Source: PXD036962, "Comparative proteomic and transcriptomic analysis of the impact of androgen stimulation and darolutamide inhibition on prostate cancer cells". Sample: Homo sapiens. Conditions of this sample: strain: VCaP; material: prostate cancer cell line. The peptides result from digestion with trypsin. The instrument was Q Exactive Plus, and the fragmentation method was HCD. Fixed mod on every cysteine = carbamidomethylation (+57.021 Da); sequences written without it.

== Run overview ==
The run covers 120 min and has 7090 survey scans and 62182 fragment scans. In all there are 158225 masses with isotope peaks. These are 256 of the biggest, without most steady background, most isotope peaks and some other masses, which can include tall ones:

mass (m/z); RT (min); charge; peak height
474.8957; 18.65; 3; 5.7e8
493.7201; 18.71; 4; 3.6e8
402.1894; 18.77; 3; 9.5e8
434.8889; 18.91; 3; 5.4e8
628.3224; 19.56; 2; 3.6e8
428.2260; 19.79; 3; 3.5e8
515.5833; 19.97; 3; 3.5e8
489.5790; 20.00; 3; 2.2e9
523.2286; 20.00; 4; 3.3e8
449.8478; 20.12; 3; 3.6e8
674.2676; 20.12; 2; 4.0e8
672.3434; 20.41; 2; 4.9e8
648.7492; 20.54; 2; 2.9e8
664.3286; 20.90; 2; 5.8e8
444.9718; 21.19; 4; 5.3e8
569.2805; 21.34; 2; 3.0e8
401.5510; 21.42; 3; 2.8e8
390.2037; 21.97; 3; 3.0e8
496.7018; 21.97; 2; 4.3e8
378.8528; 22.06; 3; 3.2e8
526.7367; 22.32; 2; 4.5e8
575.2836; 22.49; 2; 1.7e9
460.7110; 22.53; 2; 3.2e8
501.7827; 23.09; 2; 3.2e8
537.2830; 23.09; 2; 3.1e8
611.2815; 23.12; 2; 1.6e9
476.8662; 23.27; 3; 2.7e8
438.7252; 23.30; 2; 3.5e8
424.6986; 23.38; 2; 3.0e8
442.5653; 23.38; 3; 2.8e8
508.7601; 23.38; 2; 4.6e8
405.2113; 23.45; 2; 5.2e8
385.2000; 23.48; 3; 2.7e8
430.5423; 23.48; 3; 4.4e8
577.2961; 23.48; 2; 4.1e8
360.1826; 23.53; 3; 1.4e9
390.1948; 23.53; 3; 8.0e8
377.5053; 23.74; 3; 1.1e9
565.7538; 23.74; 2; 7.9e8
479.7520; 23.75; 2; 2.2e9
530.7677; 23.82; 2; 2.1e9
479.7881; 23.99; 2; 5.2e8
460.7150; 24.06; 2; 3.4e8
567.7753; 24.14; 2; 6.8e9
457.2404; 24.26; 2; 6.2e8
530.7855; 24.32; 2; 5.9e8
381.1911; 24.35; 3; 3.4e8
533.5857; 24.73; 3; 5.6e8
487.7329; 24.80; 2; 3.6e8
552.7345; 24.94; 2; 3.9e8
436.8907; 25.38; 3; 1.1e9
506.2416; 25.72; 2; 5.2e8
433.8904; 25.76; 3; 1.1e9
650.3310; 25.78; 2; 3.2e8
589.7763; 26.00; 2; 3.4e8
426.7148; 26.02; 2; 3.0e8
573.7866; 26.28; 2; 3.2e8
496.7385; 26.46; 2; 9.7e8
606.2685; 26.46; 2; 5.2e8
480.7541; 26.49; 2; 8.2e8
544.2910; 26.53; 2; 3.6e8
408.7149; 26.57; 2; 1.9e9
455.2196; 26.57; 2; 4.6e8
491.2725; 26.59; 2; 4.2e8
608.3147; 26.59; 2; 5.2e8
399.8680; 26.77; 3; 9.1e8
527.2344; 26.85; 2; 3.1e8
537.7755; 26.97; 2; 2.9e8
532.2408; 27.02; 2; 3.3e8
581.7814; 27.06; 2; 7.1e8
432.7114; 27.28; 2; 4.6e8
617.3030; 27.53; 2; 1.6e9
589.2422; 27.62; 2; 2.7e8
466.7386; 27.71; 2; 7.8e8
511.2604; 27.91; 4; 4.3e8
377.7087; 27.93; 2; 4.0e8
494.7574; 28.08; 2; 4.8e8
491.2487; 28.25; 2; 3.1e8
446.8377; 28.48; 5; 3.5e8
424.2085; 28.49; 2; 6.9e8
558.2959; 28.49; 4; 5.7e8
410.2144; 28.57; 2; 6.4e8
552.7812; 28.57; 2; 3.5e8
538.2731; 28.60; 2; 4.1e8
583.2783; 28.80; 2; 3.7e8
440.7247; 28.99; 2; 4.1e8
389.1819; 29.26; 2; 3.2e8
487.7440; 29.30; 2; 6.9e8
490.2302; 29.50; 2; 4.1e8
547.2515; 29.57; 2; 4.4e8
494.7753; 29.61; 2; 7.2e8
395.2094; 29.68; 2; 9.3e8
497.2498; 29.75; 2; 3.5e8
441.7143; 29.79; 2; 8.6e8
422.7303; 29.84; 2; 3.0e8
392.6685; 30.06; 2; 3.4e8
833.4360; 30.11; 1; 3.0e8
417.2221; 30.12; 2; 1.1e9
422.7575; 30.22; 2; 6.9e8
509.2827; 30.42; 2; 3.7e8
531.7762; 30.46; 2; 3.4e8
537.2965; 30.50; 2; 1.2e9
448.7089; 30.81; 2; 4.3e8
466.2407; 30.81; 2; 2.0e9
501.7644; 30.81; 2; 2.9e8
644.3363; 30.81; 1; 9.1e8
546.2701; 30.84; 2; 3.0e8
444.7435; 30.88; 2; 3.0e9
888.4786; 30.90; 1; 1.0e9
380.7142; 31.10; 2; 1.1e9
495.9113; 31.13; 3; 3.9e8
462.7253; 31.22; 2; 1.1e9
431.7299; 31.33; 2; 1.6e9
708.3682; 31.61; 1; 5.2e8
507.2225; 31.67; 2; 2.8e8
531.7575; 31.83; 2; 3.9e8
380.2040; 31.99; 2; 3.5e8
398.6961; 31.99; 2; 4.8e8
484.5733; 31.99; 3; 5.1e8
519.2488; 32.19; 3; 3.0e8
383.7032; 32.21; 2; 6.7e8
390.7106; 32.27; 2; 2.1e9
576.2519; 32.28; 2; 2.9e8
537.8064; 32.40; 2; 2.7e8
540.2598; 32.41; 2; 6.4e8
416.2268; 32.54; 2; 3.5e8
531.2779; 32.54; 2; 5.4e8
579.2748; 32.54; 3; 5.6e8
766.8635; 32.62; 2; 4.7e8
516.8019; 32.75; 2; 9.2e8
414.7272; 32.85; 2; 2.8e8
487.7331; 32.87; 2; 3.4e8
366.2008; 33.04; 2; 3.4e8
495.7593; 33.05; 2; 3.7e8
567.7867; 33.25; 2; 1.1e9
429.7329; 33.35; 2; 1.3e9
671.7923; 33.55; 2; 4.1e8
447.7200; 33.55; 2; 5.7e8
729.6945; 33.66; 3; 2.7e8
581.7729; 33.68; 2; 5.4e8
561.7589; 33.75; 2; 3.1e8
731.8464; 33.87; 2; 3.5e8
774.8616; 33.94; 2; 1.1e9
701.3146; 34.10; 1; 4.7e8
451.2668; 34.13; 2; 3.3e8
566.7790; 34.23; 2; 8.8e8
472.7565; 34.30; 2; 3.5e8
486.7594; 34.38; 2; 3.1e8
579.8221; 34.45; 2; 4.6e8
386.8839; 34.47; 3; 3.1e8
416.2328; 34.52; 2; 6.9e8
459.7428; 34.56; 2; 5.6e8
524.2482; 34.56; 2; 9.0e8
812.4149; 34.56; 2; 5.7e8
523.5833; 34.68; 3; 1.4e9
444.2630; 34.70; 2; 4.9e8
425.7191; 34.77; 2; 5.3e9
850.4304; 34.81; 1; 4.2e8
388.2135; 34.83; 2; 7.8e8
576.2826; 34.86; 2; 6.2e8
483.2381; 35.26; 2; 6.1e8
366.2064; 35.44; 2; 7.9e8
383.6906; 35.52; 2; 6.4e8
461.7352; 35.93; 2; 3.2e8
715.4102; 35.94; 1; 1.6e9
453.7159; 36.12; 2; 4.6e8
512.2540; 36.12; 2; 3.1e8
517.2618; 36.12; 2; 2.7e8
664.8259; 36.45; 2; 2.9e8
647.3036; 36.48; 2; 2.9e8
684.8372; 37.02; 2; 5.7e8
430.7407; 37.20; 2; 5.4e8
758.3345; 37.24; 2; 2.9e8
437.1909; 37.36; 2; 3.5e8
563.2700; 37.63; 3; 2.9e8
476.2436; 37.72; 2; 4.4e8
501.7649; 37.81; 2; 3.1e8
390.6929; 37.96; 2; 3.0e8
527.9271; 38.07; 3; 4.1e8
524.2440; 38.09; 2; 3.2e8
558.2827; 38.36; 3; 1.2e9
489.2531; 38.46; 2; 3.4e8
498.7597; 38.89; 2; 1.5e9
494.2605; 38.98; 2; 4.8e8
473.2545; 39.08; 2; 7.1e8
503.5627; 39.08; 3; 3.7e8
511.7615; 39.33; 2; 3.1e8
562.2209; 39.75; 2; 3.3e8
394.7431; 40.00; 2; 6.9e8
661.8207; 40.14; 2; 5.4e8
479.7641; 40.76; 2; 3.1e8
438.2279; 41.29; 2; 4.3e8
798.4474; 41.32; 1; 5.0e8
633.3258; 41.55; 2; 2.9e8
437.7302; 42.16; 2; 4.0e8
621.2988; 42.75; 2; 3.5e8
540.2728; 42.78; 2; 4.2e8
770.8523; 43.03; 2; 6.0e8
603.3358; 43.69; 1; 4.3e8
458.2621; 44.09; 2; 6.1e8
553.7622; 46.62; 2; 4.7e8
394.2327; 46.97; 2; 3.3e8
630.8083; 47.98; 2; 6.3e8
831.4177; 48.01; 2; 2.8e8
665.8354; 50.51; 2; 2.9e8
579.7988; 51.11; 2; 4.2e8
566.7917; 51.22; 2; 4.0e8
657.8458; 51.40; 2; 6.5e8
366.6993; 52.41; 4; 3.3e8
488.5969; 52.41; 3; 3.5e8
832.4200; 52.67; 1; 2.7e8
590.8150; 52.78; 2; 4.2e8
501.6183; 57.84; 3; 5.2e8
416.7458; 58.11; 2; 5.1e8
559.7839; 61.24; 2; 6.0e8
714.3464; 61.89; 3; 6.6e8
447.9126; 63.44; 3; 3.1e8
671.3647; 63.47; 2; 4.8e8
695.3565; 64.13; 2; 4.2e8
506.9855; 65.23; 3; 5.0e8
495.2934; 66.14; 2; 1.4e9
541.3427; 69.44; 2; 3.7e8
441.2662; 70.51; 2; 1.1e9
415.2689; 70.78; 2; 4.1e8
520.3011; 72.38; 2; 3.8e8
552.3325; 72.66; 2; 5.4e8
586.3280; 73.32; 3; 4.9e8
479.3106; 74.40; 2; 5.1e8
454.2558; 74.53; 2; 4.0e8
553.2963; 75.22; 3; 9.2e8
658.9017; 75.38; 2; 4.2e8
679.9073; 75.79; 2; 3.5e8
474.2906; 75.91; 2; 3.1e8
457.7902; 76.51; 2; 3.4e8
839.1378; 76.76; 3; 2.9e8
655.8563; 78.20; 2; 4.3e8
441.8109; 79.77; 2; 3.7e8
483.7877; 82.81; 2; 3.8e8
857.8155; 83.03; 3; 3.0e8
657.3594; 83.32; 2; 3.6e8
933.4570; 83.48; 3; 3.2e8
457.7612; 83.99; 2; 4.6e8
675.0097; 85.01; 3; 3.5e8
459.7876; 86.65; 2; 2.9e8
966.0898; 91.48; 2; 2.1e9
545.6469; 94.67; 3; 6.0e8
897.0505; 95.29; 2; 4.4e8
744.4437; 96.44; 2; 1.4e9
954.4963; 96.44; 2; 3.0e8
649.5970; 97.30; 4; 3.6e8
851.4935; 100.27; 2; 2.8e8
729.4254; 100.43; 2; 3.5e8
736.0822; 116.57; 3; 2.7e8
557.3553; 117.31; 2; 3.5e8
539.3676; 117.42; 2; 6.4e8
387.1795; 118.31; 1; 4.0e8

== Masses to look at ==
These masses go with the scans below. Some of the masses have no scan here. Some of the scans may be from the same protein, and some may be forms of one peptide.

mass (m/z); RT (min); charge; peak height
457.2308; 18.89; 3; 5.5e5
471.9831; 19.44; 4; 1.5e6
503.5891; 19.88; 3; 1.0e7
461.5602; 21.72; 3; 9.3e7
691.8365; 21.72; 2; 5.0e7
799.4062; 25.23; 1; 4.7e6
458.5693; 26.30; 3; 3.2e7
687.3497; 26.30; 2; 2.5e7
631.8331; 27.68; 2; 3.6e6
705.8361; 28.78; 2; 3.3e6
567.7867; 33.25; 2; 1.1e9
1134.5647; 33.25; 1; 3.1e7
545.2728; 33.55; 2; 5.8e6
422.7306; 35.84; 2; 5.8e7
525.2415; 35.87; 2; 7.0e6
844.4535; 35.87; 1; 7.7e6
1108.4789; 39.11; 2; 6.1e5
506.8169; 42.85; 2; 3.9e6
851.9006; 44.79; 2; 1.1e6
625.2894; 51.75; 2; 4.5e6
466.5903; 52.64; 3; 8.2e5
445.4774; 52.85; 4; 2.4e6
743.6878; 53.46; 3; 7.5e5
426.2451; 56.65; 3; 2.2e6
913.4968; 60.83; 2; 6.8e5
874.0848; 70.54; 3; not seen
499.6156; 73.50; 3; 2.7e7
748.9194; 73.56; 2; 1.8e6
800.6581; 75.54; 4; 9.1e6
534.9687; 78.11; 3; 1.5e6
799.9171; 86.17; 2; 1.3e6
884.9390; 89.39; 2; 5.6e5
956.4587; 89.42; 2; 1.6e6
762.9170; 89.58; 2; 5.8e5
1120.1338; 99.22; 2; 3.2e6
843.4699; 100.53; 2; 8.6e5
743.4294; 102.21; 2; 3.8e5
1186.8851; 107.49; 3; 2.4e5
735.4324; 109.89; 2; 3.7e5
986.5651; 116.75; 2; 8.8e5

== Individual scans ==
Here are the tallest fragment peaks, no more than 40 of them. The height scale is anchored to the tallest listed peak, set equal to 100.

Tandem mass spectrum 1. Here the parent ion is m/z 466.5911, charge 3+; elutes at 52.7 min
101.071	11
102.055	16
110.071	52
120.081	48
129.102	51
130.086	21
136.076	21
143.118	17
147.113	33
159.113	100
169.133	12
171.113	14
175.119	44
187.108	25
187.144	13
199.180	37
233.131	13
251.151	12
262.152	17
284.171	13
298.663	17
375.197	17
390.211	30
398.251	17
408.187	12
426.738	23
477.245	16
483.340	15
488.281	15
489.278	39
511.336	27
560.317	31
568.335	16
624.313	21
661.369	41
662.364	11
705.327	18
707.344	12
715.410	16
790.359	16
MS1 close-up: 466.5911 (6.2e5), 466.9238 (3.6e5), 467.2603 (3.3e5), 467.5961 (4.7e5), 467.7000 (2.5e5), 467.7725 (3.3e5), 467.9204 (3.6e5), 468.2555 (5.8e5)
Putative peptide: PLHEFITAVQSR (firm)
Fragment annotation: Imm-Q 101.07 | Imm-E 102.06 | Imm-H 110.07 | Imm-F 120.08 | y1 175.12 | y2 262.15 | y3 390.21 | b4 477.25 | y4 489.28 | y5 560.32 | b5 624.31 | y6 661.37

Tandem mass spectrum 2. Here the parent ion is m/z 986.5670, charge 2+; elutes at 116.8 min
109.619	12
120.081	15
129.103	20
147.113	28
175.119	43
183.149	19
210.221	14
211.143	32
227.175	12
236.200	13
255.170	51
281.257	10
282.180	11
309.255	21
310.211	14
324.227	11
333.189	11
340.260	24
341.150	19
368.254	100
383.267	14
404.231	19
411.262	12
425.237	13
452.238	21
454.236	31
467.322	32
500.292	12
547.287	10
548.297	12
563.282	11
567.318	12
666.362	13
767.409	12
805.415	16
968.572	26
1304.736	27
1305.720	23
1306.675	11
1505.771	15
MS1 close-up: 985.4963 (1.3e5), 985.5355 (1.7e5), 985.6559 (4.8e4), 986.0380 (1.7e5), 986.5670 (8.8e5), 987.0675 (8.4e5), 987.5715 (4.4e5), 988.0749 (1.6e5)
Putative peptide: (+27.99)-LLIVSNPVDILTYVAWK (good)
Fragment annotation: y1-H2O 129.10 | y1 147.11 | a2 227.18 | b2 255.17 | y2 333.19 | a3 340.26 | b3 368.25 | y3 404.23 | internal-PVDI 425.24 | b4 467.32 | y5 666.36 | y6 767.41 | y11 1304.74

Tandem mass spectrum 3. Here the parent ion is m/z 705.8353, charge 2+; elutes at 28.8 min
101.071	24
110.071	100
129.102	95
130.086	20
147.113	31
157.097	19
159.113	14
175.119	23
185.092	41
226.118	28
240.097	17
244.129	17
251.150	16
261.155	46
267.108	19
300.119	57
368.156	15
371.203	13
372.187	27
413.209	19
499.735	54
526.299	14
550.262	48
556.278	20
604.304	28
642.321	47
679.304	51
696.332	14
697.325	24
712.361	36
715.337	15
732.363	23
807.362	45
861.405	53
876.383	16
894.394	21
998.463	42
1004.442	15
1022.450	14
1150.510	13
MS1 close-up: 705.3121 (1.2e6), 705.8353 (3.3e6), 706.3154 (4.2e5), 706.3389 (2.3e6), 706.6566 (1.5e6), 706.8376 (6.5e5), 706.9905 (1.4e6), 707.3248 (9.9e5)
Putative peptide: (+27.99)-GVDLHEQSQQNK (good)
Fragment annotation: Imm-Q 101.07 | Imm-H 110.07 | y1-H2O 129.10 | y1-NH3 130.09 | y1 147.11 | a2 157.10 | b2 185.09 | y2-NH3 244.13 | internal-LH 251.15 | y2 261.16 | internal-HE 267.11 | b3 300.12 | y3-H2O 371.20 | y3-NH3 372.19 | y8^2 499.74 | b5 550.26 | y9^2 556.28 | y5 604.30 | b6 679.30 | prec-NH3^2 697.33 | y6-NH3 715.34 | y6 732.36 | b7 807.36 | y7 861.41 | b8-H2O 876.38 | b8 894.39 | y8 998.46 | b9-H2O 1004.44 | b9 1022.45 | b10 1150.51

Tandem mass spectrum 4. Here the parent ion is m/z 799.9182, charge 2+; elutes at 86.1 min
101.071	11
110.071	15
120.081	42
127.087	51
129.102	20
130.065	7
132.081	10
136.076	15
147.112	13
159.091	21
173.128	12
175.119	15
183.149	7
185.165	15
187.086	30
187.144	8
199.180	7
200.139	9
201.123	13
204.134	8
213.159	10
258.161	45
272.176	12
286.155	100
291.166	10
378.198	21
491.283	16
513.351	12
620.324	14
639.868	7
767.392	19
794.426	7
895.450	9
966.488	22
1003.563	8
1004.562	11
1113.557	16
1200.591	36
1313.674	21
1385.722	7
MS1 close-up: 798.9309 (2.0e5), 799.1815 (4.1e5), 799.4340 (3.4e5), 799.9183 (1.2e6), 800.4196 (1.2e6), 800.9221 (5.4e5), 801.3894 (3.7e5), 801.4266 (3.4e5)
Putative peptide: VWISFAQFELSSGK (firm)
Fragment annotation: Imm-Q 101.07 | Imm-F 120.08 | y1-H2O 129.10 | y1 147.11 | Imm-W 159.09 | internal-IS-CO 173.13 | internal-IS 201.12 | y2 204.13 | a2 258.16 | b2 286.16 | y3 291.17 | y4 378.20 | y5 491.28 | y6 620.32 | y7 767.39 | y8 895.45 | y9 966.49 | y10 1113.56 | y11 1200.59 | y12 1313.67

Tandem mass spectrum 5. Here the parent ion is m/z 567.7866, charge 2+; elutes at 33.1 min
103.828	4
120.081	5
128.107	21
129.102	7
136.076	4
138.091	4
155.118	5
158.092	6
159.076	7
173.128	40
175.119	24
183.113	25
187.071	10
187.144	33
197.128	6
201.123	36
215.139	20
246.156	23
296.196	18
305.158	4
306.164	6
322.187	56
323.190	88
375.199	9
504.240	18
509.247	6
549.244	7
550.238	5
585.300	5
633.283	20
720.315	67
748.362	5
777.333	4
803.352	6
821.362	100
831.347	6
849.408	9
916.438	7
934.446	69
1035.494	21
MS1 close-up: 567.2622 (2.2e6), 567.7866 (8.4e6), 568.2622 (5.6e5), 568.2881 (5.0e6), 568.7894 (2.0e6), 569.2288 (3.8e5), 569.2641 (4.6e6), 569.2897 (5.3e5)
Putative peptide: VTLTSEEEAR (firm)
Fragment annotation: y1-NH3 158.09 | a2 173.13 | y1 175.12 | b2-H2O 183.11 | internal-TL-CO 187.14 | internal-TL-H2O 197.13 | b2 201.12 | internal-TL 215.14 | y2 246.16 | b3-H2O 296.20 | y3 375.20 | y4 504.24 | y9-H2O^2 509.25 | y5 633.28 | y6 720.32 | y7-H2O 803.35 | y7 821.36 | y8-H2O 916.44 | y8 934.45 | y9 1035.49

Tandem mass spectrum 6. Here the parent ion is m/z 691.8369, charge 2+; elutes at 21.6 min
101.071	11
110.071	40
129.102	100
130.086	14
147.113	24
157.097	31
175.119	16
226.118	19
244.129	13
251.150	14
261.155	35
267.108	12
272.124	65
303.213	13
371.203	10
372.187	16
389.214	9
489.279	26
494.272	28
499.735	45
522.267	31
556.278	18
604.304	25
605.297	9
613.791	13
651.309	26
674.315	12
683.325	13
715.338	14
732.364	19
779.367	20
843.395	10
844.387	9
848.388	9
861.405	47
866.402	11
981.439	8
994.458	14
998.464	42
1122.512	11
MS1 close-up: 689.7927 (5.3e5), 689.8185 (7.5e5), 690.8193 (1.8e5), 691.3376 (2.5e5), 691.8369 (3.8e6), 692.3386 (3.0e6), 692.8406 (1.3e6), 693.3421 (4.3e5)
Relative to scan 3, the neutral mass is about 28.00 Da lighter. Shared peaks include that scan's y1, y2, y5, y6, y7, y8, y8^2 and y9^2. Shifted by that mass: that scan's b2 to 157.10, b3 to 272.12, b5 to 522.27, b6 to 651.31, b7 to 779.37.
Putative peptide: GVDLHEQSQQNK (firm)
Fragment annotation: Imm-Q 101.07 | Imm-H 110.07 | a2 129.10 | y1-NH3 130.09 | y1 147.11 | b2 157.10 | a3 244.13 | internal-LH 251.15 | y2 261.16 | internal-HE 267.11 | b3 272.12 | y3-H2O 371.20 | y3-NH3 372.19 | y3 389.21 | a5 494.27 | y8^2 499.74 | b5 522.27 | y9^2 556.28 | y5 604.30 | y10^2 613.79 | b6 651.31 | prec-NH3^2 683.33 | y6-NH3 715.34 | y6 732.36 | b7 779.37 | y7-H2O 843.40 | b8-H2O 848.39 | y7 861.41 | b8 866.40 | y8-NH3 981.44 | b9 994.46 | y8 998.46 | b10 1122.51

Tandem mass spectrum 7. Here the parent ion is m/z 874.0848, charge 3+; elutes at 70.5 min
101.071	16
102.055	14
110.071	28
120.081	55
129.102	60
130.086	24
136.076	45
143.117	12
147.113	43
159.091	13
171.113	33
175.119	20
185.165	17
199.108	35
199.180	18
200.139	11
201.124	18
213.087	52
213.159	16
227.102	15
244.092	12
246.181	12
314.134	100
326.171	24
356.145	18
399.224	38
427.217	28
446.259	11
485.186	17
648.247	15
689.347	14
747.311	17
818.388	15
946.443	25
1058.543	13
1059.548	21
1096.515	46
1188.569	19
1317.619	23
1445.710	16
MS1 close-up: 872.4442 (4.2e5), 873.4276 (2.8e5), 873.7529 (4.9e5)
Putative peptide: TPDLPEEEYVKEEIQENEEAVK isolated at M+2 (firm)
Fragment annotation: Imm-Q 101.07 | Imm-E 102.06 | y1-H2O 129.10 | y1-NH3 130.09 | Imm-Y 136.08 | y1 147.11 | a2 171.11 | b2 199.11 | internal-PD 213.09 | internal-PE 227.10 | internal-EN 244.09 | y2 246.18 | b3 314.13 | internal-PDL 326.17 | internal-PEE 356.15 | a4 399.22 | b4 427.22 | y4 446.26 | internal-PEEE 485.19 | internal-PEEEY 648.25 | y6 689.35 | y7 818.39 | y8 946.44 | y18^2 1096.52 | y10 1188.57 | y11 1317.62 | y12 1445.71

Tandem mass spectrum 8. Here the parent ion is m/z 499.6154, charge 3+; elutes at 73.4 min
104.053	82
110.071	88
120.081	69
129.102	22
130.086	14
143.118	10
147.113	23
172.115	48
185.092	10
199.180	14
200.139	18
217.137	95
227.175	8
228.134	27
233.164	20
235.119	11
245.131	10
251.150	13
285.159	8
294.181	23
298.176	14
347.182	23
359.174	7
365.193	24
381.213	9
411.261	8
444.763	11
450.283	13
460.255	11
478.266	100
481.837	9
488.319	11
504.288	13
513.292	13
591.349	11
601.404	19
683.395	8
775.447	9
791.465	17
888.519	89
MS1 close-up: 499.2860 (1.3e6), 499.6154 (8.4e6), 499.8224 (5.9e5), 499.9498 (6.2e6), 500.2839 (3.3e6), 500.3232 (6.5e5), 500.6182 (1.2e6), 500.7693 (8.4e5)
Putative peptide: MLNIHPSLLPSFK (firm)
Fragment annotation: Imm-M 104.05 | Imm-H 110.07 | Imm-F 120.08 | y1-H2O 129.10 | y1-NH3 130.09 | y1 147.11 | internal-PS 185.09 | internal-LL-CO 199.18 | internal-LN-CO 200.14 | a2 217.14 | internal-LL 227.18 | internal-LN 228.13 | internal-HP 235.12 | b2 245.13 | internal-IH 251.15 | y2 294.18 | internal-PSL 298.18 | b3 359.17 | internal-NIH 365.19 | y3 381.21 | internal-PSLL 411.26 | y8^2 444.76 | y4-H2O 460.26 | y4 478.27 | y9-H2O^2 504.29 | y9^2 513.29 | y5 591.35 | y12^2 683.40 | y7 791.47 | y8 888.52

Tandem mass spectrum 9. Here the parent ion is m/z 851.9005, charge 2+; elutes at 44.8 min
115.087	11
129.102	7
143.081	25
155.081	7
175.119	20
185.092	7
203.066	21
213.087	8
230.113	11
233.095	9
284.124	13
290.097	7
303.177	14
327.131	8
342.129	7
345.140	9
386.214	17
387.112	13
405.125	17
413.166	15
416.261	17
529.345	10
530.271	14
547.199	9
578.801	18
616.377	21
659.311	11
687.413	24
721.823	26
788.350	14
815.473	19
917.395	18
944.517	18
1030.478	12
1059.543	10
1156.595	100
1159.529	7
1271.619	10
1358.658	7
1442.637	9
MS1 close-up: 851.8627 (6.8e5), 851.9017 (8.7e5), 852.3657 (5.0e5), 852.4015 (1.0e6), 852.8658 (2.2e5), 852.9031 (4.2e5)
Putative peptide: AASDSDPDEQASLLQR (firm)
Fragment annotation: a2 115.09 | b2 143.08 | y1 175.12 | internal-DP-CO 185.09 | internal-SD 203.07 | internal-DP 213.09 | b3 230.11 | internal-SDS 290.10 | y2 303.18 | b4-H2O 327.13 | internal-PDE 342.13 | b4 345.14 | internal-SDSD 405.13 | y3 416.26 | y4 529.35 | y9^2 530.27 | b6 547.20 | y10^2 578.80 | y5 616.38 | y6 687.41 | y7 815.47 | y8 944.52 | y9 1059.54 | y10 1156.60 | y11 1271.62 | y12 1358.66

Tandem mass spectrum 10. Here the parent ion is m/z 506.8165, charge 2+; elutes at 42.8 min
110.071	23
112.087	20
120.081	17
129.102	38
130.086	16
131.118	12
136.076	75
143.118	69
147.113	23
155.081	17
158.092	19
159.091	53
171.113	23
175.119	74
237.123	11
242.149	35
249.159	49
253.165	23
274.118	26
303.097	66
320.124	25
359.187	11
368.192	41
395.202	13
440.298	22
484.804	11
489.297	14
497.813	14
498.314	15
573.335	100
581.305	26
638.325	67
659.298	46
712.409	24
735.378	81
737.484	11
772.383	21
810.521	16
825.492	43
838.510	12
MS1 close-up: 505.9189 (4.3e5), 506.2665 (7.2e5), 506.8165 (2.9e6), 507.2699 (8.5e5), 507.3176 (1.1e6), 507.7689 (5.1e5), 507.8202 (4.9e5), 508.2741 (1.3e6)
Putative peptide: GILRPLSTR (good)
Fragment annotation: Imm-R-NH3 112.09 | a2 143.12 | y1-NH3 158.09 | b2 171.11 | y1 175.12 | b4 440.30 | prec-H2O^2 497.81 | prec-H2O^2 iso1 498.31 | y5 573.34 | y6-NH3 712.41 | a8 810.52 | y7-NH3 825.49 | b8 838.51

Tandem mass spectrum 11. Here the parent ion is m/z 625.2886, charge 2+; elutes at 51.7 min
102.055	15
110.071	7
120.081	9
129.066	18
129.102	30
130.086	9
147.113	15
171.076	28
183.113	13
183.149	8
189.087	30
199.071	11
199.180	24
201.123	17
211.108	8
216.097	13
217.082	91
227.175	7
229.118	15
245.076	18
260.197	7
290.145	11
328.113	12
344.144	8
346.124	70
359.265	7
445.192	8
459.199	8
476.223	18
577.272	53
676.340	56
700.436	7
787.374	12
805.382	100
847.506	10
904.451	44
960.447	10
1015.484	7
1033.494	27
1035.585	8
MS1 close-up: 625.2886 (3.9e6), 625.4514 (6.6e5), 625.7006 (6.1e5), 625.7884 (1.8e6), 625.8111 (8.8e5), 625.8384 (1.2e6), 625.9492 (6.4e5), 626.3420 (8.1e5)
Putative peptide: TDEVEVTWRD (firm)
Fragment annotation: Imm-E 102.06 | internal-VT-H2O 183.11 | a2 189.09 | b2-H2O 199.07 | internal-VT 201.12 | internal-EV-H2O 211.11 | b2 217.08 | internal-EV 229.12 | internal-DE 245.08 | y2 290.15 | b3-H2O 328.11 | internal-DEV 344.14 | b3 346.12 | b4 445.19 | y3-NH3 459.20 | y3 476.22 | y4 577.27 | y5 676.34 | y6-H2O 787.37 | y6 805.38 | y7 904.45 | y8-H2O 1015.48 | y8 1033.49
Apparently also in the isolation window: TNSTFNQVVLK (2+, m/z 625.84): y1 147.11 | b2 216.10 | y2 260.20 | y3 359.27 | y6 700.44 | y7 847.51 | y9 1035.59

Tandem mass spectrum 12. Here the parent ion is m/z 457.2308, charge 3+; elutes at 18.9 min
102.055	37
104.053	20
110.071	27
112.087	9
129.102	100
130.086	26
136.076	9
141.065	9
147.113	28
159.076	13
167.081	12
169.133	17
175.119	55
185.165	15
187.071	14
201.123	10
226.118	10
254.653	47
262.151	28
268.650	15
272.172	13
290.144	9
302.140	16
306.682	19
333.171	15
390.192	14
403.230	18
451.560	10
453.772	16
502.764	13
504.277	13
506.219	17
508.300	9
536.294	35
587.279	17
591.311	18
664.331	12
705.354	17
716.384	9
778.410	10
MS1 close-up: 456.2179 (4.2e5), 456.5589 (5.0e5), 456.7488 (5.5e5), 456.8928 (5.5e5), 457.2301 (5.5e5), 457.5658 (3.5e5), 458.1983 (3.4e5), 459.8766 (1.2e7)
Putative peptide: LREHENSTLDR (firm)
Fragment annotation: Imm-E 102.06 | Imm-H 110.07 | Imm-R-NH3 112.09 | y1 175.12 | b4^2 268.65 | y2 290.14 | b5^2 333.17 | b6^2 390.19 | y3 403.23 | prec-NH3^3 451.56 | y4 504.28 | a4 508.30 | b4 536.29 | y5 591.31 | y6 705.35

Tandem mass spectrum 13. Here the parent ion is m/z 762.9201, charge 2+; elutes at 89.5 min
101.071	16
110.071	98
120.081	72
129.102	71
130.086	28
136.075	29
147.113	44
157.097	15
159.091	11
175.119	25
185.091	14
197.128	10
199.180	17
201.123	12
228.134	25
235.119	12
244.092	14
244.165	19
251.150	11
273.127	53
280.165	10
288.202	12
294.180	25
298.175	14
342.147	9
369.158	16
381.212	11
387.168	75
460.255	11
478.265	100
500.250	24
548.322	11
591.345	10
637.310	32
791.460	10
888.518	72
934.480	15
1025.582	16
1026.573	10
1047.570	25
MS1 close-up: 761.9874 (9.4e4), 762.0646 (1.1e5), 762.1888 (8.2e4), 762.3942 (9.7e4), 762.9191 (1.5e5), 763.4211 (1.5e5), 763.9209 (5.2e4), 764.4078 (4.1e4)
Against scan 8, the neutral mass is about 28.00 Da heavier. Recurring here: that scan's y1, y2, y3, y4, y5, y7 and y8. Moved by the same mass: that scan's b2 to 273.13, b3 to 387.17.
Putative peptide: (+27.99)-MLNIHPSLLPSFK (good)
Fragment annotation: Imm-H 110.07 | Imm-F 120.08 | y1-H2O 129.10 | y1-NH3 130.09 | y1 147.11 | internal-PS-CO 157.10 | internal-PS 185.09 | internal-SL 201.12 | internal-LN 228.13 | internal-HP 235.12 | internal-IH 251.15 | b2 273.13 | internal-PSL-H2O 280.17 | y2 294.18 | internal-PSL 298.18 | b3-H2O 369.16 | y3 381.21 | b3 387.17 | y4-H2O 460.26 | y4 478.27 | b4 500.25 | y5 591.35 | b5 637.31 | y7 791.46 | y8 888.52 | b8 934.48 | y9 1025.58 | b9 1047.57

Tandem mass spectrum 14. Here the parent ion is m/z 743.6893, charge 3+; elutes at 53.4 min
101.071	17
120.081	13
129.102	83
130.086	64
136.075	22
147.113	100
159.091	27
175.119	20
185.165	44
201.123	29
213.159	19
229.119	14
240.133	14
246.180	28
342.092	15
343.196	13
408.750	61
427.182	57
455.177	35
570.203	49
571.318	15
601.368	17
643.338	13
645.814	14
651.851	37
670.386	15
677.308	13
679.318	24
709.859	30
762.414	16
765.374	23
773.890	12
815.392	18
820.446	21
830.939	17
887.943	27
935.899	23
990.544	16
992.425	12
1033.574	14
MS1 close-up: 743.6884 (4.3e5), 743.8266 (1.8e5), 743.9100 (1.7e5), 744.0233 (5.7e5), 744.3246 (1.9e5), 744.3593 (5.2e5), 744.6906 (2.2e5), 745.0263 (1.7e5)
Putative peptide: (-17.03)-QDDIDLQKDDEDTREALVK (firm)
Fragment annotation: Imm-Q 101.07 | y1-H2O 129.10 | y1-NH3 130.09 | y1 147.11 | internal-LV-CO 185.17 | internal-DI-CO 201.12 | internal-LV 213.16 | internal-DI 229.12 | y2 246.18 | b3 342.09 | y7^2 408.75 | a4 427.18 | b4 455.18 | b5 570.20 | y11^2 645.81 | y12^2 709.86 | y13-NH3^2 765.37 | y13^2 773.89 | y15^2 887.94 | b16^2 935.90

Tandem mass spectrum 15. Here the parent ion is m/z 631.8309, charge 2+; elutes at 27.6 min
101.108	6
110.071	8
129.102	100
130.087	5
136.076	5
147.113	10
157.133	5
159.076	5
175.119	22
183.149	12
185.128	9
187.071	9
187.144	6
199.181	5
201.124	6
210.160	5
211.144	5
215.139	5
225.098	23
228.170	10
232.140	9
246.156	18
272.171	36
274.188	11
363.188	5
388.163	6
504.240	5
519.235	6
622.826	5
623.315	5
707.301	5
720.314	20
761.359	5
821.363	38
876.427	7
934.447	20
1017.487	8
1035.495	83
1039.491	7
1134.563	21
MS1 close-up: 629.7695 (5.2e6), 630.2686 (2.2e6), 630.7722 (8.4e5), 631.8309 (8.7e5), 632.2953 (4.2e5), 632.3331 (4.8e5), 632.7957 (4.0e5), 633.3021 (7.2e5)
Against scan 5, the neutral mass is about 128.09 Da heavier. Recurring here: scan 5's y1, y2, y4, y6, y7, y8 and y9.
Putative peptide: KVTLTSEEEAR (firm)
Fragment annotation: a1 101.11 | y1 175.12 | internal-TL-CO 187.14 | internal-VT 201.12 | b2-H2O 210.16 | b2-NH3 211.14 | internal-TL 215.14 | b2 228.17 | y2 246.16 | y4 504.24 | prec-H2O^2 622.83 | prec-NH3^2 623.32 | y6 720.31 | y7 821.36 | y8 934.45 | y9-H2O 1017.49 | y9 1035.50 | y10 1134.56

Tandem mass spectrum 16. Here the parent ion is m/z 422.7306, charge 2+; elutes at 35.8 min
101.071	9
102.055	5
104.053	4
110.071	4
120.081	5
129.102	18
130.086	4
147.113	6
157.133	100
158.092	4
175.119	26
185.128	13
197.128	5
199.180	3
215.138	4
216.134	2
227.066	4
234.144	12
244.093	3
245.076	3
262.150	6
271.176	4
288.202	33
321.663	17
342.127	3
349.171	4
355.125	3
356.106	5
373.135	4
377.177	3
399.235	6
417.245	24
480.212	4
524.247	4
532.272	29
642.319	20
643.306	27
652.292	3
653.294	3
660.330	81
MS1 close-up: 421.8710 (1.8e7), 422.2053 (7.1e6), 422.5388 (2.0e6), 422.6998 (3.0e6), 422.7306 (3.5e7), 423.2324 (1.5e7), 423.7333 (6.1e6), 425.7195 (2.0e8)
Putative peptide: ALQDELR (good)
Fragment annotation: Imm-Q 101.07 | Imm-E 102.06 | a2 157.13 | y1-NH3 158.09 | y1 175.12 | b2 185.13 | internal-DE-H2O 227.07 | internal-QD 244.09 | internal-DE 245.08 | y2-NH3 271.18 | y2 288.20 | y5-H2O^2 321.66 | internal-QDE-H2O 355.13 | internal-QDE 373.14 | y3-H2O 399.24 | y3 417.25 | y4 532.27 | y5-H2O 642.32 | y5-NH3 643.31 | y5 660.33

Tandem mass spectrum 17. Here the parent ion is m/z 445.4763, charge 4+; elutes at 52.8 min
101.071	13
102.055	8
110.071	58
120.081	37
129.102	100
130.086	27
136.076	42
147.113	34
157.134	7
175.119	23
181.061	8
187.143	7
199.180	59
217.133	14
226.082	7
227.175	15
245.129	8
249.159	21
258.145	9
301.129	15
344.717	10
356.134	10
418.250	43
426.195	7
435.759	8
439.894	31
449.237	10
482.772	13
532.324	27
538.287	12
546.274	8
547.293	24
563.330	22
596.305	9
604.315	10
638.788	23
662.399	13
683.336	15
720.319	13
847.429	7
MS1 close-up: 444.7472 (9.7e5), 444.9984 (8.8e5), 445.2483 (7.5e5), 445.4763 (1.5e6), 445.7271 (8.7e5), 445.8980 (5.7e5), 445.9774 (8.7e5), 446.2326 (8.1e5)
Putative peptide: LILYHW(+31.99)THSFSSQK (good)
Fragment annotation: Imm-Q 101.07 | Imm-H 110.07 | Imm-F 120.08 | y1-H2O 129.10 | y1-NH3 130.09 | Imm-Y 136.08 | y1 147.11 | a2 199.18 | b2 227.18 | y2-NH3 258.15 | internal-YH 301.13 | internal-HW(+31.99) 356.13 | y10^3 426.20 | y4 449.24 | y5 596.31 | y10^2 638.79 | y6 683.34 | y11^2 720.32

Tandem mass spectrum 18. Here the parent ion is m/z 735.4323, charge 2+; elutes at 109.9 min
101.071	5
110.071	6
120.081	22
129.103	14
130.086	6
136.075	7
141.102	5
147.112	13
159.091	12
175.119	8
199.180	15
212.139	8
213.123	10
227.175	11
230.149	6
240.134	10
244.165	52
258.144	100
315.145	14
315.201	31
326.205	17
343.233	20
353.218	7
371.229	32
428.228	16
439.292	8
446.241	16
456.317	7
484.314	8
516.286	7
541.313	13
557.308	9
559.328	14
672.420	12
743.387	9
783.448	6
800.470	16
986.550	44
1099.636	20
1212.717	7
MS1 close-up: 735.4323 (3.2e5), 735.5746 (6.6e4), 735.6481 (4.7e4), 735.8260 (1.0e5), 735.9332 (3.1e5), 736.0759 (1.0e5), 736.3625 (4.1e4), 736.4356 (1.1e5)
Putative peptide: SGLLLWQLLMAPK (firm)
Fragment annotation: Imm-Q 101.07 | y1-H2O 129.10 | y1-NH3 130.09 | y1 147.11 | Imm-W 159.09 | internal-LL-CO 199.18 | internal-LL 227.18 | a3 230.15 | b3-H2O 240.13 | y2 244.17 | b3 258.14 | internal-WQ 315.15 | y3 315.20 | a4 343.23 | b4-H2O 353.22 | b4 371.23 | internal-LWQ 428.23 | y4 446.24 | a5 456.32 | b5 484.31 | internal-LLWQ 541.31 | y5 559.33 | y7-NH3 783.45 | y7 800.47 | y8 986.55 | y9 1099.64 | y10 1212.72

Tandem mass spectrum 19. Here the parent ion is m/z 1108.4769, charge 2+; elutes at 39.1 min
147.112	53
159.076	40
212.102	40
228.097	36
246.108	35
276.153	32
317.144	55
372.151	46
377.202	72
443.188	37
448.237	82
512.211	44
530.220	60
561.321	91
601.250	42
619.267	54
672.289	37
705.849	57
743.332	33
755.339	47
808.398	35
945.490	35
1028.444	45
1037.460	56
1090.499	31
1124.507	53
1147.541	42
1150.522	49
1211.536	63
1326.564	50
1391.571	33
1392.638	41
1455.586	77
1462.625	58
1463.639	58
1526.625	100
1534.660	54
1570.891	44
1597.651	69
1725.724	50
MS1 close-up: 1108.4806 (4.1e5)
Putative peptide: ASASSSGAAAEDSSAM(+15.99)EELATEK (firm)
Fragment annotation: y1 147.11 | b2 159.08 | b3-H2O 212.10 | internal-SAS-H2O 228.10 | internal-SAS 246.11 | y2 276.15 | b4 317.14 | y3 377.20 | y4 448.24 | b7-H2O 530.22 | y5 561.32 | b8-H2O 601.25 | b8 619.27 | b9-H2O 672.29 | b10-H2O 743.33 | y9 1037.46 | y10 1124.51 | y11-CH4SO 1147.54 | y11 1211.54 | y12 1326.56 | y13 1455.59 | y14 1526.63 | y17 1725.72

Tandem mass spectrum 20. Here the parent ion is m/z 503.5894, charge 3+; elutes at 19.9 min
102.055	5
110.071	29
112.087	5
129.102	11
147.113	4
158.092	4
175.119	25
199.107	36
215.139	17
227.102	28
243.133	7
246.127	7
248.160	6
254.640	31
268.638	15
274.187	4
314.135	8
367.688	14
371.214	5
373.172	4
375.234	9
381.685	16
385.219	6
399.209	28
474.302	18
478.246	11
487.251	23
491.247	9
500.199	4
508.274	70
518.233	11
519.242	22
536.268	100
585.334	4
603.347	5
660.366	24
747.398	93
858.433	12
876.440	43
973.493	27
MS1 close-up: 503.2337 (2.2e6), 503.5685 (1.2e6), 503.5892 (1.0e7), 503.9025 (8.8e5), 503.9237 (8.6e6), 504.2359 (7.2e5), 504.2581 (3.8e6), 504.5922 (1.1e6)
Putative peptide: RQNHPESGEVTVR (firm)
Fragment annotation: Imm-E 102.06 | Imm-H 110.07 | Imm-R-NH3 112.09 | y1-NH3 158.09 | y1 175.12 | internal-PE-CO 199.11 | internal-PE 227.10 | b4^2 268.64 | y2 274.19 | internal-PES 314.14 | a3 371.21 | b6-NH3^2 373.17 | y3 375.23 | b6^2 381.69 | b3 399.21 | y4 474.30 | y9-H2O^2 478.25 | y9^2 487.25 | internal-PESGE 500.20 | a4 508.27 | b9^2 518.23 | b4-NH3 519.24 | b4 536.27 | y5-H2O 585.33 | y5 603.35 | y6 660.37 | y7 747.40 | y8-H2O 858.43 | y8 876.44 | y9 973.49

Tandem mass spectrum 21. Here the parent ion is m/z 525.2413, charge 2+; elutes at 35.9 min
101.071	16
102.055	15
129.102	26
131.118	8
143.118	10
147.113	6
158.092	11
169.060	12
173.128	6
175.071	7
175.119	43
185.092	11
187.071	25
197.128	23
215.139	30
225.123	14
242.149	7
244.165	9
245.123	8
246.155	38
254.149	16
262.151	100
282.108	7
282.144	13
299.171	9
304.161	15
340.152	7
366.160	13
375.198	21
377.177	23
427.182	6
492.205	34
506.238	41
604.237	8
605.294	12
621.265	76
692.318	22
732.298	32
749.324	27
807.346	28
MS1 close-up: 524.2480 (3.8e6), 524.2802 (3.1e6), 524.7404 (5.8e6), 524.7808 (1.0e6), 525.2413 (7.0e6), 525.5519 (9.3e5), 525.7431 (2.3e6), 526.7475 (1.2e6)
Putative peptide: ELDSLN(+0.98)SDR (firm)
Fragment annotation: a1 102.06 | y1-NH3 158.09 | y1 175.12 | a2 215.14 | b2-H2O 225.12 | b3-H2O 340.15 | y3 377.18 | b4-H2O 427.18 | y4 492.21 | y5 605.29 | y6 692.32 | y7 807.35

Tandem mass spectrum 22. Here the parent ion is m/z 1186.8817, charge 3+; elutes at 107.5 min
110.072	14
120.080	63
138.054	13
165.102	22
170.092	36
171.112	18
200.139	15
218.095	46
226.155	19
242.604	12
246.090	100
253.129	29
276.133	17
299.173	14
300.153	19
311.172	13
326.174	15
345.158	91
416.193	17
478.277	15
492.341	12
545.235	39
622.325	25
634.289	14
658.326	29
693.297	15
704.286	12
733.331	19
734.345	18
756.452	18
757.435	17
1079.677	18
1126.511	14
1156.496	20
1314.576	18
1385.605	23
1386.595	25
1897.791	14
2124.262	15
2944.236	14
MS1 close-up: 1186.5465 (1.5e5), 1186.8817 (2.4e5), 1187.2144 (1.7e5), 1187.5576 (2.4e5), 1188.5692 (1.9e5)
Putative peptide: NMVAELSSVFLDSLYSTDTVTQGSQM(+15.99)N(+0.98)GSPKPH isolated at M+1 (good)
Fragment annotation: Imm-H 110.07 | Imm-F 120.08 | internal-VA 171.11 | a2 218.10 | internal-PK 226.16 | b2 246.09 | y2 253.13 | internal-VAE 300.15 | b3 345.16 | b4 416.19 | y4 478.28 | b5 545.24 | y6 622.33 | b6 658.33 | y13^2 693.30 | y21^2 1126.51 | y11 1156.50 | y13 1385.61

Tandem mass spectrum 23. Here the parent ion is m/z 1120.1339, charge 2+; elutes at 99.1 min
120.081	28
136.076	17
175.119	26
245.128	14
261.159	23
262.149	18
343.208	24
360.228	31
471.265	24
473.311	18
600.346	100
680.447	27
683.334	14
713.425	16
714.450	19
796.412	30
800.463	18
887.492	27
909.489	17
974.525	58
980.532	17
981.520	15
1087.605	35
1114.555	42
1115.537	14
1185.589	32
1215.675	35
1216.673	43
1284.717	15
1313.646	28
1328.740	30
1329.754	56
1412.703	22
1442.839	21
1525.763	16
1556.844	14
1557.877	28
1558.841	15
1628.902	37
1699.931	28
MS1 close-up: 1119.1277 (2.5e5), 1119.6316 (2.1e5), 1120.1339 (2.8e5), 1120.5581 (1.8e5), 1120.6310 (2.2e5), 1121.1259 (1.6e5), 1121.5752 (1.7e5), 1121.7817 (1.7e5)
Putative peptide: FLVILQLVQAGEETQVGAPAR (good)
Fragment annotation: Imm-F 120.08 | y1 175.12 | b2 261.16 | y3 343.21 | b3 360.23 | y5 471.27 | b4 473.31 | b6 714.45 | y19-NH3^2 981.52 | y11 1114.56 | y12 1185.59 | y13 1313.65 | y14 1412.70

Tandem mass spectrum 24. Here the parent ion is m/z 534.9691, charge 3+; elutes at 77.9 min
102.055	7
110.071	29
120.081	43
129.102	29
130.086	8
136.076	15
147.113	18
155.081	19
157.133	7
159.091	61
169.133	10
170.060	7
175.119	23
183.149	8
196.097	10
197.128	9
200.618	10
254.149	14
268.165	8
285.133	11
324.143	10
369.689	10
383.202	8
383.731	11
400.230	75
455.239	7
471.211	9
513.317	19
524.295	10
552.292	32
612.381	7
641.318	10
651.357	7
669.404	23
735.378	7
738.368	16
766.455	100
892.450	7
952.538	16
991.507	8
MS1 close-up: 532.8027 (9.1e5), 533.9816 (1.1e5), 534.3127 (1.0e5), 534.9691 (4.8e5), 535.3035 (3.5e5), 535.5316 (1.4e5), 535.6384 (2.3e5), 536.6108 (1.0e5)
Putative peptide: VPGIFHWPGVLPAGR (firm)
Fragment annotation: Imm-H 110.07 | Imm-F 120.08 | internal-PG 155.08 | Imm-W 159.09 | a2 169.13 | y1 175.12 | b2 197.13 | y4^2 200.62 | b3 254.15 | internal-PGI 268.17 | internal-FH 285.13 | internal-HW 324.14 | y4-NH3 383.20 | y8^2 383.73 | y4 400.23 | internal-GIFH 455.24 | internal-FHW 471.21 | y5 513.32 | internal-PGIFH 552.29 | y6 612.38 | b6 651.36 | y7 669.40 | internal-PGIFHW 738.37 | y8 766.46 | y9 952.54 | b9 991.51

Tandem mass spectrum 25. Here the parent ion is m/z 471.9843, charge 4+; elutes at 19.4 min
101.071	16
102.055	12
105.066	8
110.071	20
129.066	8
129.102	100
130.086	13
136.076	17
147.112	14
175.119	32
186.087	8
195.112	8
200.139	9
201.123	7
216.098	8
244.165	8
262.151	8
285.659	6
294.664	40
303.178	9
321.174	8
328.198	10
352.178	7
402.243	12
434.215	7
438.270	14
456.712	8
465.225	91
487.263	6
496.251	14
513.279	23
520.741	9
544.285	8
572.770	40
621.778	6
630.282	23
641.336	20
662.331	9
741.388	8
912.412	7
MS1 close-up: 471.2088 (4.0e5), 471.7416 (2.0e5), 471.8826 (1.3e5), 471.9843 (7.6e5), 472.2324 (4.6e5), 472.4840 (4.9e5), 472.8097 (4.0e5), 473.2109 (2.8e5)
Putative peptide: KAQGQLDSQPEDQRER (firm)
Fragment annotation: Imm-Q 101.07 | Imm-E 102.06 | y1 175.12 | internal-QG 186.09 | b2 200.14 | internal-SQ 216.10 | y4-H2O^2 285.66 | y4^2 294.66 | b3 328.20 | y5^2 352.18 | y7-NH3^2 456.71 | y7^2 465.23 | b5-NH3 496.25 | b5 513.28 | y8-NH3^2 520.74 | y9^2 572.77 | y10^2 630.28 | b7 741.39 | y7-NH3 912.41

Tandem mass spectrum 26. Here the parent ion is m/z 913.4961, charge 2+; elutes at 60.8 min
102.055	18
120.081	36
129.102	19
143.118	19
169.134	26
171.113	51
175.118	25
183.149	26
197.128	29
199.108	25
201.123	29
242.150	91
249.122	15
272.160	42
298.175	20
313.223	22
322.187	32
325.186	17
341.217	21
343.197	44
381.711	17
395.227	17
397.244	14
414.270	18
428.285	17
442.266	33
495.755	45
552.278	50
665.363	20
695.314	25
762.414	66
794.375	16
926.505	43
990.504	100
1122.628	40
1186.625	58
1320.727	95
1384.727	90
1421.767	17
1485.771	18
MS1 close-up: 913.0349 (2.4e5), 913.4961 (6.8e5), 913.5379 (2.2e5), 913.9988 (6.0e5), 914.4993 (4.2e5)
Putative peptide: GLAVTPTPVPVVGSQM(+15.99)TR (firm)
Fragment annotation: a2 143.12 | internal-PV-CO 169.13 | b2 171.11 | y1 175.12 | internal-PV 197.13 | internal-TP 199.11 | internal-VT 201.12 | b3 242.15 | internal-AVT 272.16 | internal-VTP 298.18 | a4 313.22 | b4 341.22 | internal-VVGS 343.20 | internal-PTPV 395.23 | a5 414.27 | b5 442.27 | y9^2 495.76 | y6 695.31 | y7 794.38 | y9-CH4SO 926.51 | y9 990.50 | y11-CH4SO 1122.63 | y11 1186.63 | y13-CH4SO 1320.73 | y13 1384.73 | y14-CH4SO 1421.77 | y14 1485.77

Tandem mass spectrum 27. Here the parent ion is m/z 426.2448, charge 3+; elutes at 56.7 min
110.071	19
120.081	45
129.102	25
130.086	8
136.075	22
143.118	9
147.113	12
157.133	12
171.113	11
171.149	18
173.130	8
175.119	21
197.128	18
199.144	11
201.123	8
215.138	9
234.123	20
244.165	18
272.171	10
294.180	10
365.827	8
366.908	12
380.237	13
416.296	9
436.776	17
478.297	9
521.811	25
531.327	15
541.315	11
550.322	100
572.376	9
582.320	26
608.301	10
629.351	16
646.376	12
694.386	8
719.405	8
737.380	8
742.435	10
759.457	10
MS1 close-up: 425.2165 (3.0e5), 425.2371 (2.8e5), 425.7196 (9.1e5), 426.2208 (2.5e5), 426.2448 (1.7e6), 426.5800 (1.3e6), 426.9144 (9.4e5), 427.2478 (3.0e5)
Putative peptide: LGSM(+15.99)ILAFRPR (firm)
Fragment annotation: Imm-F 120.08 | a2 143.12 | b2 171.11 | y1 175.12 | y2 272.17 | y6^2 380.24 | y7^2 436.78 | y10-CH4SO^2 550.32 | y10^2 582.32 | y5-NH3 629.35 | y5 646.38 | y6-NH3 742.44 | y6 759.46

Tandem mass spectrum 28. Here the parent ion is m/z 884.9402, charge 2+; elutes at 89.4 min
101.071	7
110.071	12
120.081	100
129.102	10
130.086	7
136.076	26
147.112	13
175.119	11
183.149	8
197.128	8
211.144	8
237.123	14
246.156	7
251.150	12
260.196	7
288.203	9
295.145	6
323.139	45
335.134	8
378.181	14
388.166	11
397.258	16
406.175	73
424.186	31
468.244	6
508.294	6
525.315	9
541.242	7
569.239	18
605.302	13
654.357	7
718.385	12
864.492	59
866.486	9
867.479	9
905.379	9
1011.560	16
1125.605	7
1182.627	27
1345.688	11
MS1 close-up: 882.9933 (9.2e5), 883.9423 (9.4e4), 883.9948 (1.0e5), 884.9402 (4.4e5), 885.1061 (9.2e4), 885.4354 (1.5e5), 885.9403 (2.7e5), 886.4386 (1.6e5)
Putative peptide: (+27.99)-FFTYGNFPLEQHLK (good)
Fragment annotation: Imm-Q 101.07 | Imm-H 110.07 | Imm-F 120.08 | y1-H2O 129.10 | y1-NH3 130.09 | Imm-Y 136.08 | y1 147.11 | internal-PL-CO 183.15 | internal-PL 211.14 | internal-HL 251.15 | y2 260.20 | a2 295.15 | b2 323.14 | internal-YGN 335.13 | y3 397.26 | b3-H2O 406.18 | b3 424.19 | internal-PLEQ 468.24 | y4 525.32 | b4-H2O 569.24 | internal-PLEQH 605.30 | y5 654.36 | internal-PLEQHL 718.39 | y7 864.49 | b7 905.38 | y8 1011.56 | y9 1125.61 | y10 1182.63 | y11 1345.69

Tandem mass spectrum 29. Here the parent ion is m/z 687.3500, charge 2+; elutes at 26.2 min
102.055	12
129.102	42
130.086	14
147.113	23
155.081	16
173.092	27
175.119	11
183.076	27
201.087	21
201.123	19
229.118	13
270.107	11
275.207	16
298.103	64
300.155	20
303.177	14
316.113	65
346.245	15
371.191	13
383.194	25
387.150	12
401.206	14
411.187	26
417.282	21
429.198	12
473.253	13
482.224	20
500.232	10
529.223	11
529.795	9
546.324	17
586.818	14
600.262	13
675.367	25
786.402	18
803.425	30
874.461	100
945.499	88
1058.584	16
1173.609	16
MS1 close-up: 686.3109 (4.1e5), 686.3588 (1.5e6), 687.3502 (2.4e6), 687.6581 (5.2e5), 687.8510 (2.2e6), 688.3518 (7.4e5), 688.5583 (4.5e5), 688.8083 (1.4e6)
Putative peptide: EADLAAQEEAAKK (firm)
Fragment annotation: a1 102.06 | y1-H2O 129.10 | y1-NH3 130.09 | y1 147.11 | a2 173.09 | b2-H2O 183.08 | b2 201.09 | internal-DL-CO 201.12 | internal-DL 229.12 | y2 275.21 | b3-H2O 298.10 | internal-ADL 300.16 | b3 316.11 | y3 346.25 | internal-ADLA 371.19 | internal-QEE 387.15 | a4 401.21 | b4-H2O 411.19 | y4 417.28 | b4 429.20 | y9^2 473.25 | b5-H2O 482.22 | b5 500.23 | y10^2 529.80 | y5 546.32 | y6 675.37 | y7-NH3 786.40 | y7 803.43 | y8 874.46 | y9 945.50 | y10 1058.58 | y11 1173.61

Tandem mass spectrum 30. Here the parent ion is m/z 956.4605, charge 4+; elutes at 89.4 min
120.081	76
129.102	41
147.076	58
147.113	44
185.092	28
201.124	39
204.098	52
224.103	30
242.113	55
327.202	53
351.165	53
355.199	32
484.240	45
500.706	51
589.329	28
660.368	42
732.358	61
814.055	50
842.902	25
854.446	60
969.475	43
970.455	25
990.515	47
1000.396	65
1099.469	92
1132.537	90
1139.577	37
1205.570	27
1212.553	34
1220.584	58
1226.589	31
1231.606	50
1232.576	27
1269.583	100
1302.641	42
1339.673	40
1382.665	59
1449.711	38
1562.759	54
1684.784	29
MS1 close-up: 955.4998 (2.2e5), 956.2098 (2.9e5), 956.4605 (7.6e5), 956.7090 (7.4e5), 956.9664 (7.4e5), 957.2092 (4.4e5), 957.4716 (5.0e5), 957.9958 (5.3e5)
Putative peptide: VEM(+15.99)EDAHTAVIGLPSGLESWSFFAVYDGHAGSQVAK isolated at M+1 (good)
Fragment annotation: Imm-F 120.08 | y1-H2O 129.10 | y1 147.11 | internal-PS 185.09 | a2 201.12 | internal-PSG-H2O 224.10 | internal-PSG 242.11 | internal-GLPS 355.20 | internal-PSGLE 484.24 | b9^2 500.71 | y6 589.33 | y7 660.37 | y23^3 814.06 | y9 854.45 | y10 969.48 | y18-NH3^2 970.46 | b9 1000.40 | b10 1099.47 | y11 1132.54 | b11 1212.55 | y23^2 1220.58 | y12 1231.61 | b12 1269.58 | y13 1302.64 | b13 1382.67 | y14 1449.71

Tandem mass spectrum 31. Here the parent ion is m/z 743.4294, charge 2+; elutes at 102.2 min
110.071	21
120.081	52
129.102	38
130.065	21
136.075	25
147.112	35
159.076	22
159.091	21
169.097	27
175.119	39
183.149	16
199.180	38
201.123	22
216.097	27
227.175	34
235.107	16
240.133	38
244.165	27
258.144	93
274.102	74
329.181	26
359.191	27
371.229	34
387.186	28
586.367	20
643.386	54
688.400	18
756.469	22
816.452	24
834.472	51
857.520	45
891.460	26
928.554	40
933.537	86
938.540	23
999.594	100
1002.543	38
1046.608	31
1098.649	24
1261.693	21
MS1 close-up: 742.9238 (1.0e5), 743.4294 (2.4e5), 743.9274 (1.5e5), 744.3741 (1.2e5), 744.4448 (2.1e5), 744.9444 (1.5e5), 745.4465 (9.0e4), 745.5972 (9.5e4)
Compared with scan 18, this peptide measures about 15.99 Da heavier. Recurring here: that scan's b3, b4, y1 and y2. Moved by the same mass: scan 18's y7 to 816.45, y8 to 1002.54.
Putative peptide: SGLLLWQLLM(+15.99)APK (firm)
Fragment annotation: y1-H2O 129.10 | y1 147.11 | Imm-W 159.09 | b3-H2O 240.13 | y2 244.17 | b3 258.14 | b4 371.23 | y6 688.40 | y7 816.45 | y8-CH4SO 938.54 | y8 1002.54

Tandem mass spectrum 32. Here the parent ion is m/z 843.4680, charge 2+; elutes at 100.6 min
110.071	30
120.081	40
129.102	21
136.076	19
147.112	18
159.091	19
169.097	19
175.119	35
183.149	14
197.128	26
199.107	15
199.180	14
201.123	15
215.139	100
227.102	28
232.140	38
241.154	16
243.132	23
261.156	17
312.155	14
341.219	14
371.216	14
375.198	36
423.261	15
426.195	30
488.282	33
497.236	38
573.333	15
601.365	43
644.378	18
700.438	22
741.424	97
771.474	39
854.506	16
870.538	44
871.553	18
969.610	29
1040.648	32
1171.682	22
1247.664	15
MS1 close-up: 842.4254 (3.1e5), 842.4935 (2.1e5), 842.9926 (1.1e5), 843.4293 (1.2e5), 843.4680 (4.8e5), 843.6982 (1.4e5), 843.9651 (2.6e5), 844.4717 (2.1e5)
Putative peptide: EISGGAMAVVAVLLNNK (firm)
Fragment annotation: y1-H2O 129.10 | y1 147.11 | internal-IS 201.12 | a2 215.14 | b2 243.13 | y2 261.16 | b3-H2O 312.16 | internal-LLN 341.22 | y3 375.20 | b5-H2O 426.20 | y4 488.28 | b6-H2O 497.24 | y5 601.37 | y6 700.44 | y7 771.47 | y8 870.54 | y9 969.61 | y10 1040.65 | y11 1171.68

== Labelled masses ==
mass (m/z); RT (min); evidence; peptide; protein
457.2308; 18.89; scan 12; LREHENSTLDR; DAAM1
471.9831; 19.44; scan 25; KAQGQLDSQPEDQRER; PHLDB3
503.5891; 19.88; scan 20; RQNHPESGEVTVR; EP300
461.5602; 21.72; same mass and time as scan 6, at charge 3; GVDLHEQSQQNK; RAB5B
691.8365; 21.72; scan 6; GVDLHEQSQQNK; RAB5B
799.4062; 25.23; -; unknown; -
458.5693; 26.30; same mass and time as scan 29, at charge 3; EADLAAQEEAAKK; MRPL11
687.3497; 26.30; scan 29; EADLAAQEEAAKK; MRPL11
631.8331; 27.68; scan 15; KVTLTSEEEAR; LDHA
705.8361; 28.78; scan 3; (+27.99)-GVDLHEQSQQNK; RAB5B
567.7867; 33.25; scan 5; VTLTSEEEAR; LDHA
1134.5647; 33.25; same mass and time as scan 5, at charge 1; VTLTSEEEAR; LDHA
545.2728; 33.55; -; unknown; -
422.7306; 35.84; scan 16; ALQDELR; ERC1 (or a close relative)
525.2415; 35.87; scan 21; ELDSLN(+0.98)SDR; BDH1
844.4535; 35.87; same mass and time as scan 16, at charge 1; ALQDELR; ERC1 (or a close relative)
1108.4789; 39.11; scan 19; ASASSSGAAAEDSSAM(+15.99)EELATEK; SLC9A7
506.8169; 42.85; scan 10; GILRPLSTR; NOC2L
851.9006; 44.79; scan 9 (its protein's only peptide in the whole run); AASDSDPDEQASLLQR; SHROOM1 (rests on one peptide)
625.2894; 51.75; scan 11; TDEVEVTWRD; OSGEP
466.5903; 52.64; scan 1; PLHEFITAVQSR; NCAPG2
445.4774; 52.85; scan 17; LILYHW(+31.99)THSFSSQK; GDAP1
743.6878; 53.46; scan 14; (-17.03)-QDDIDLQKDDEDTREALVK; TERF2IP
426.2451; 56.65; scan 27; LGSM(+15.99)ILAFRPR; GDAP1
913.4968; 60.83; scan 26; GLAVTPTPVPVVGSQM(+15.99)TR; U2AF2
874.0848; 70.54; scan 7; TPDLPEEEYVKEEIQENEEAVK isolated at M+2; TERF2IP
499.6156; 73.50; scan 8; MLNIHPSLLPSFK; GART
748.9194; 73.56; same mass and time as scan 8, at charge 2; MLNIHPSLLPSFK; GART
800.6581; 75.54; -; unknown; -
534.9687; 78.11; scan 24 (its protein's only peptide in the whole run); VPGIFHWPGVLPAGR; ARSD (rests on one peptide)
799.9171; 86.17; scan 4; VWISFAQFELSSGK; CRNKL1
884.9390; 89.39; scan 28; (+27.99)-FFTYGNFPLEQHLK; PITRM1
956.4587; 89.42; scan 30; VEM(+15.99)EDAHTAVIGLPSGLESWSFFAVYDGHAGSQVAK isolated at M+1; PPM1A
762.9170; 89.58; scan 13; (+27.99)-MLNIHPSLLPSFK; GART
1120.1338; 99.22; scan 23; FLVILQLVQAGEETQVGAPAR; ERVK-5
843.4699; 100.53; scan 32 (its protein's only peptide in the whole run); EISGGAMAVVAVLLNNK; TAB1 (rests on one peptide)
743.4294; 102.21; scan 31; SGLLLWQLLM(+15.99)APK; HECTD4
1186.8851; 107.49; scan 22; NMVAELSSVFLDSLYSTDTVTQGSQM(+15.99)N(+0.98)GSPKPH isolated at M+1; SGPL1
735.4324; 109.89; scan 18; SGLLLWQLLMAPK; HECTD4
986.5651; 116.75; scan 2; (+27.99)-LLIVSNPVDILTYVAWK; LDHA (or a close relative)

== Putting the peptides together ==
- Scans 2, 5 and 15: 3 peptides of L-lactate dehydrogenase A chain (LDHA, P00338). These scans cover residues 133-149 and 305-315 of its 332 residues. 1 of the peptides could also come from a close relative.
- Scans 7 and 14: 2 peptides of Telomeric repeat-binding factor 2-interacting protein 1 (TERF2IP, Q9NYB0). These scans cover residues 230-251 and 365-383 of its 399 residues.
- Scans 17 and 27: 2 peptides of Ganglioside-induced differentiation-associated protein 1 (GDAP1, Q8TB36). These scans cover residues 26-39 and 344-354 of its 358 residues.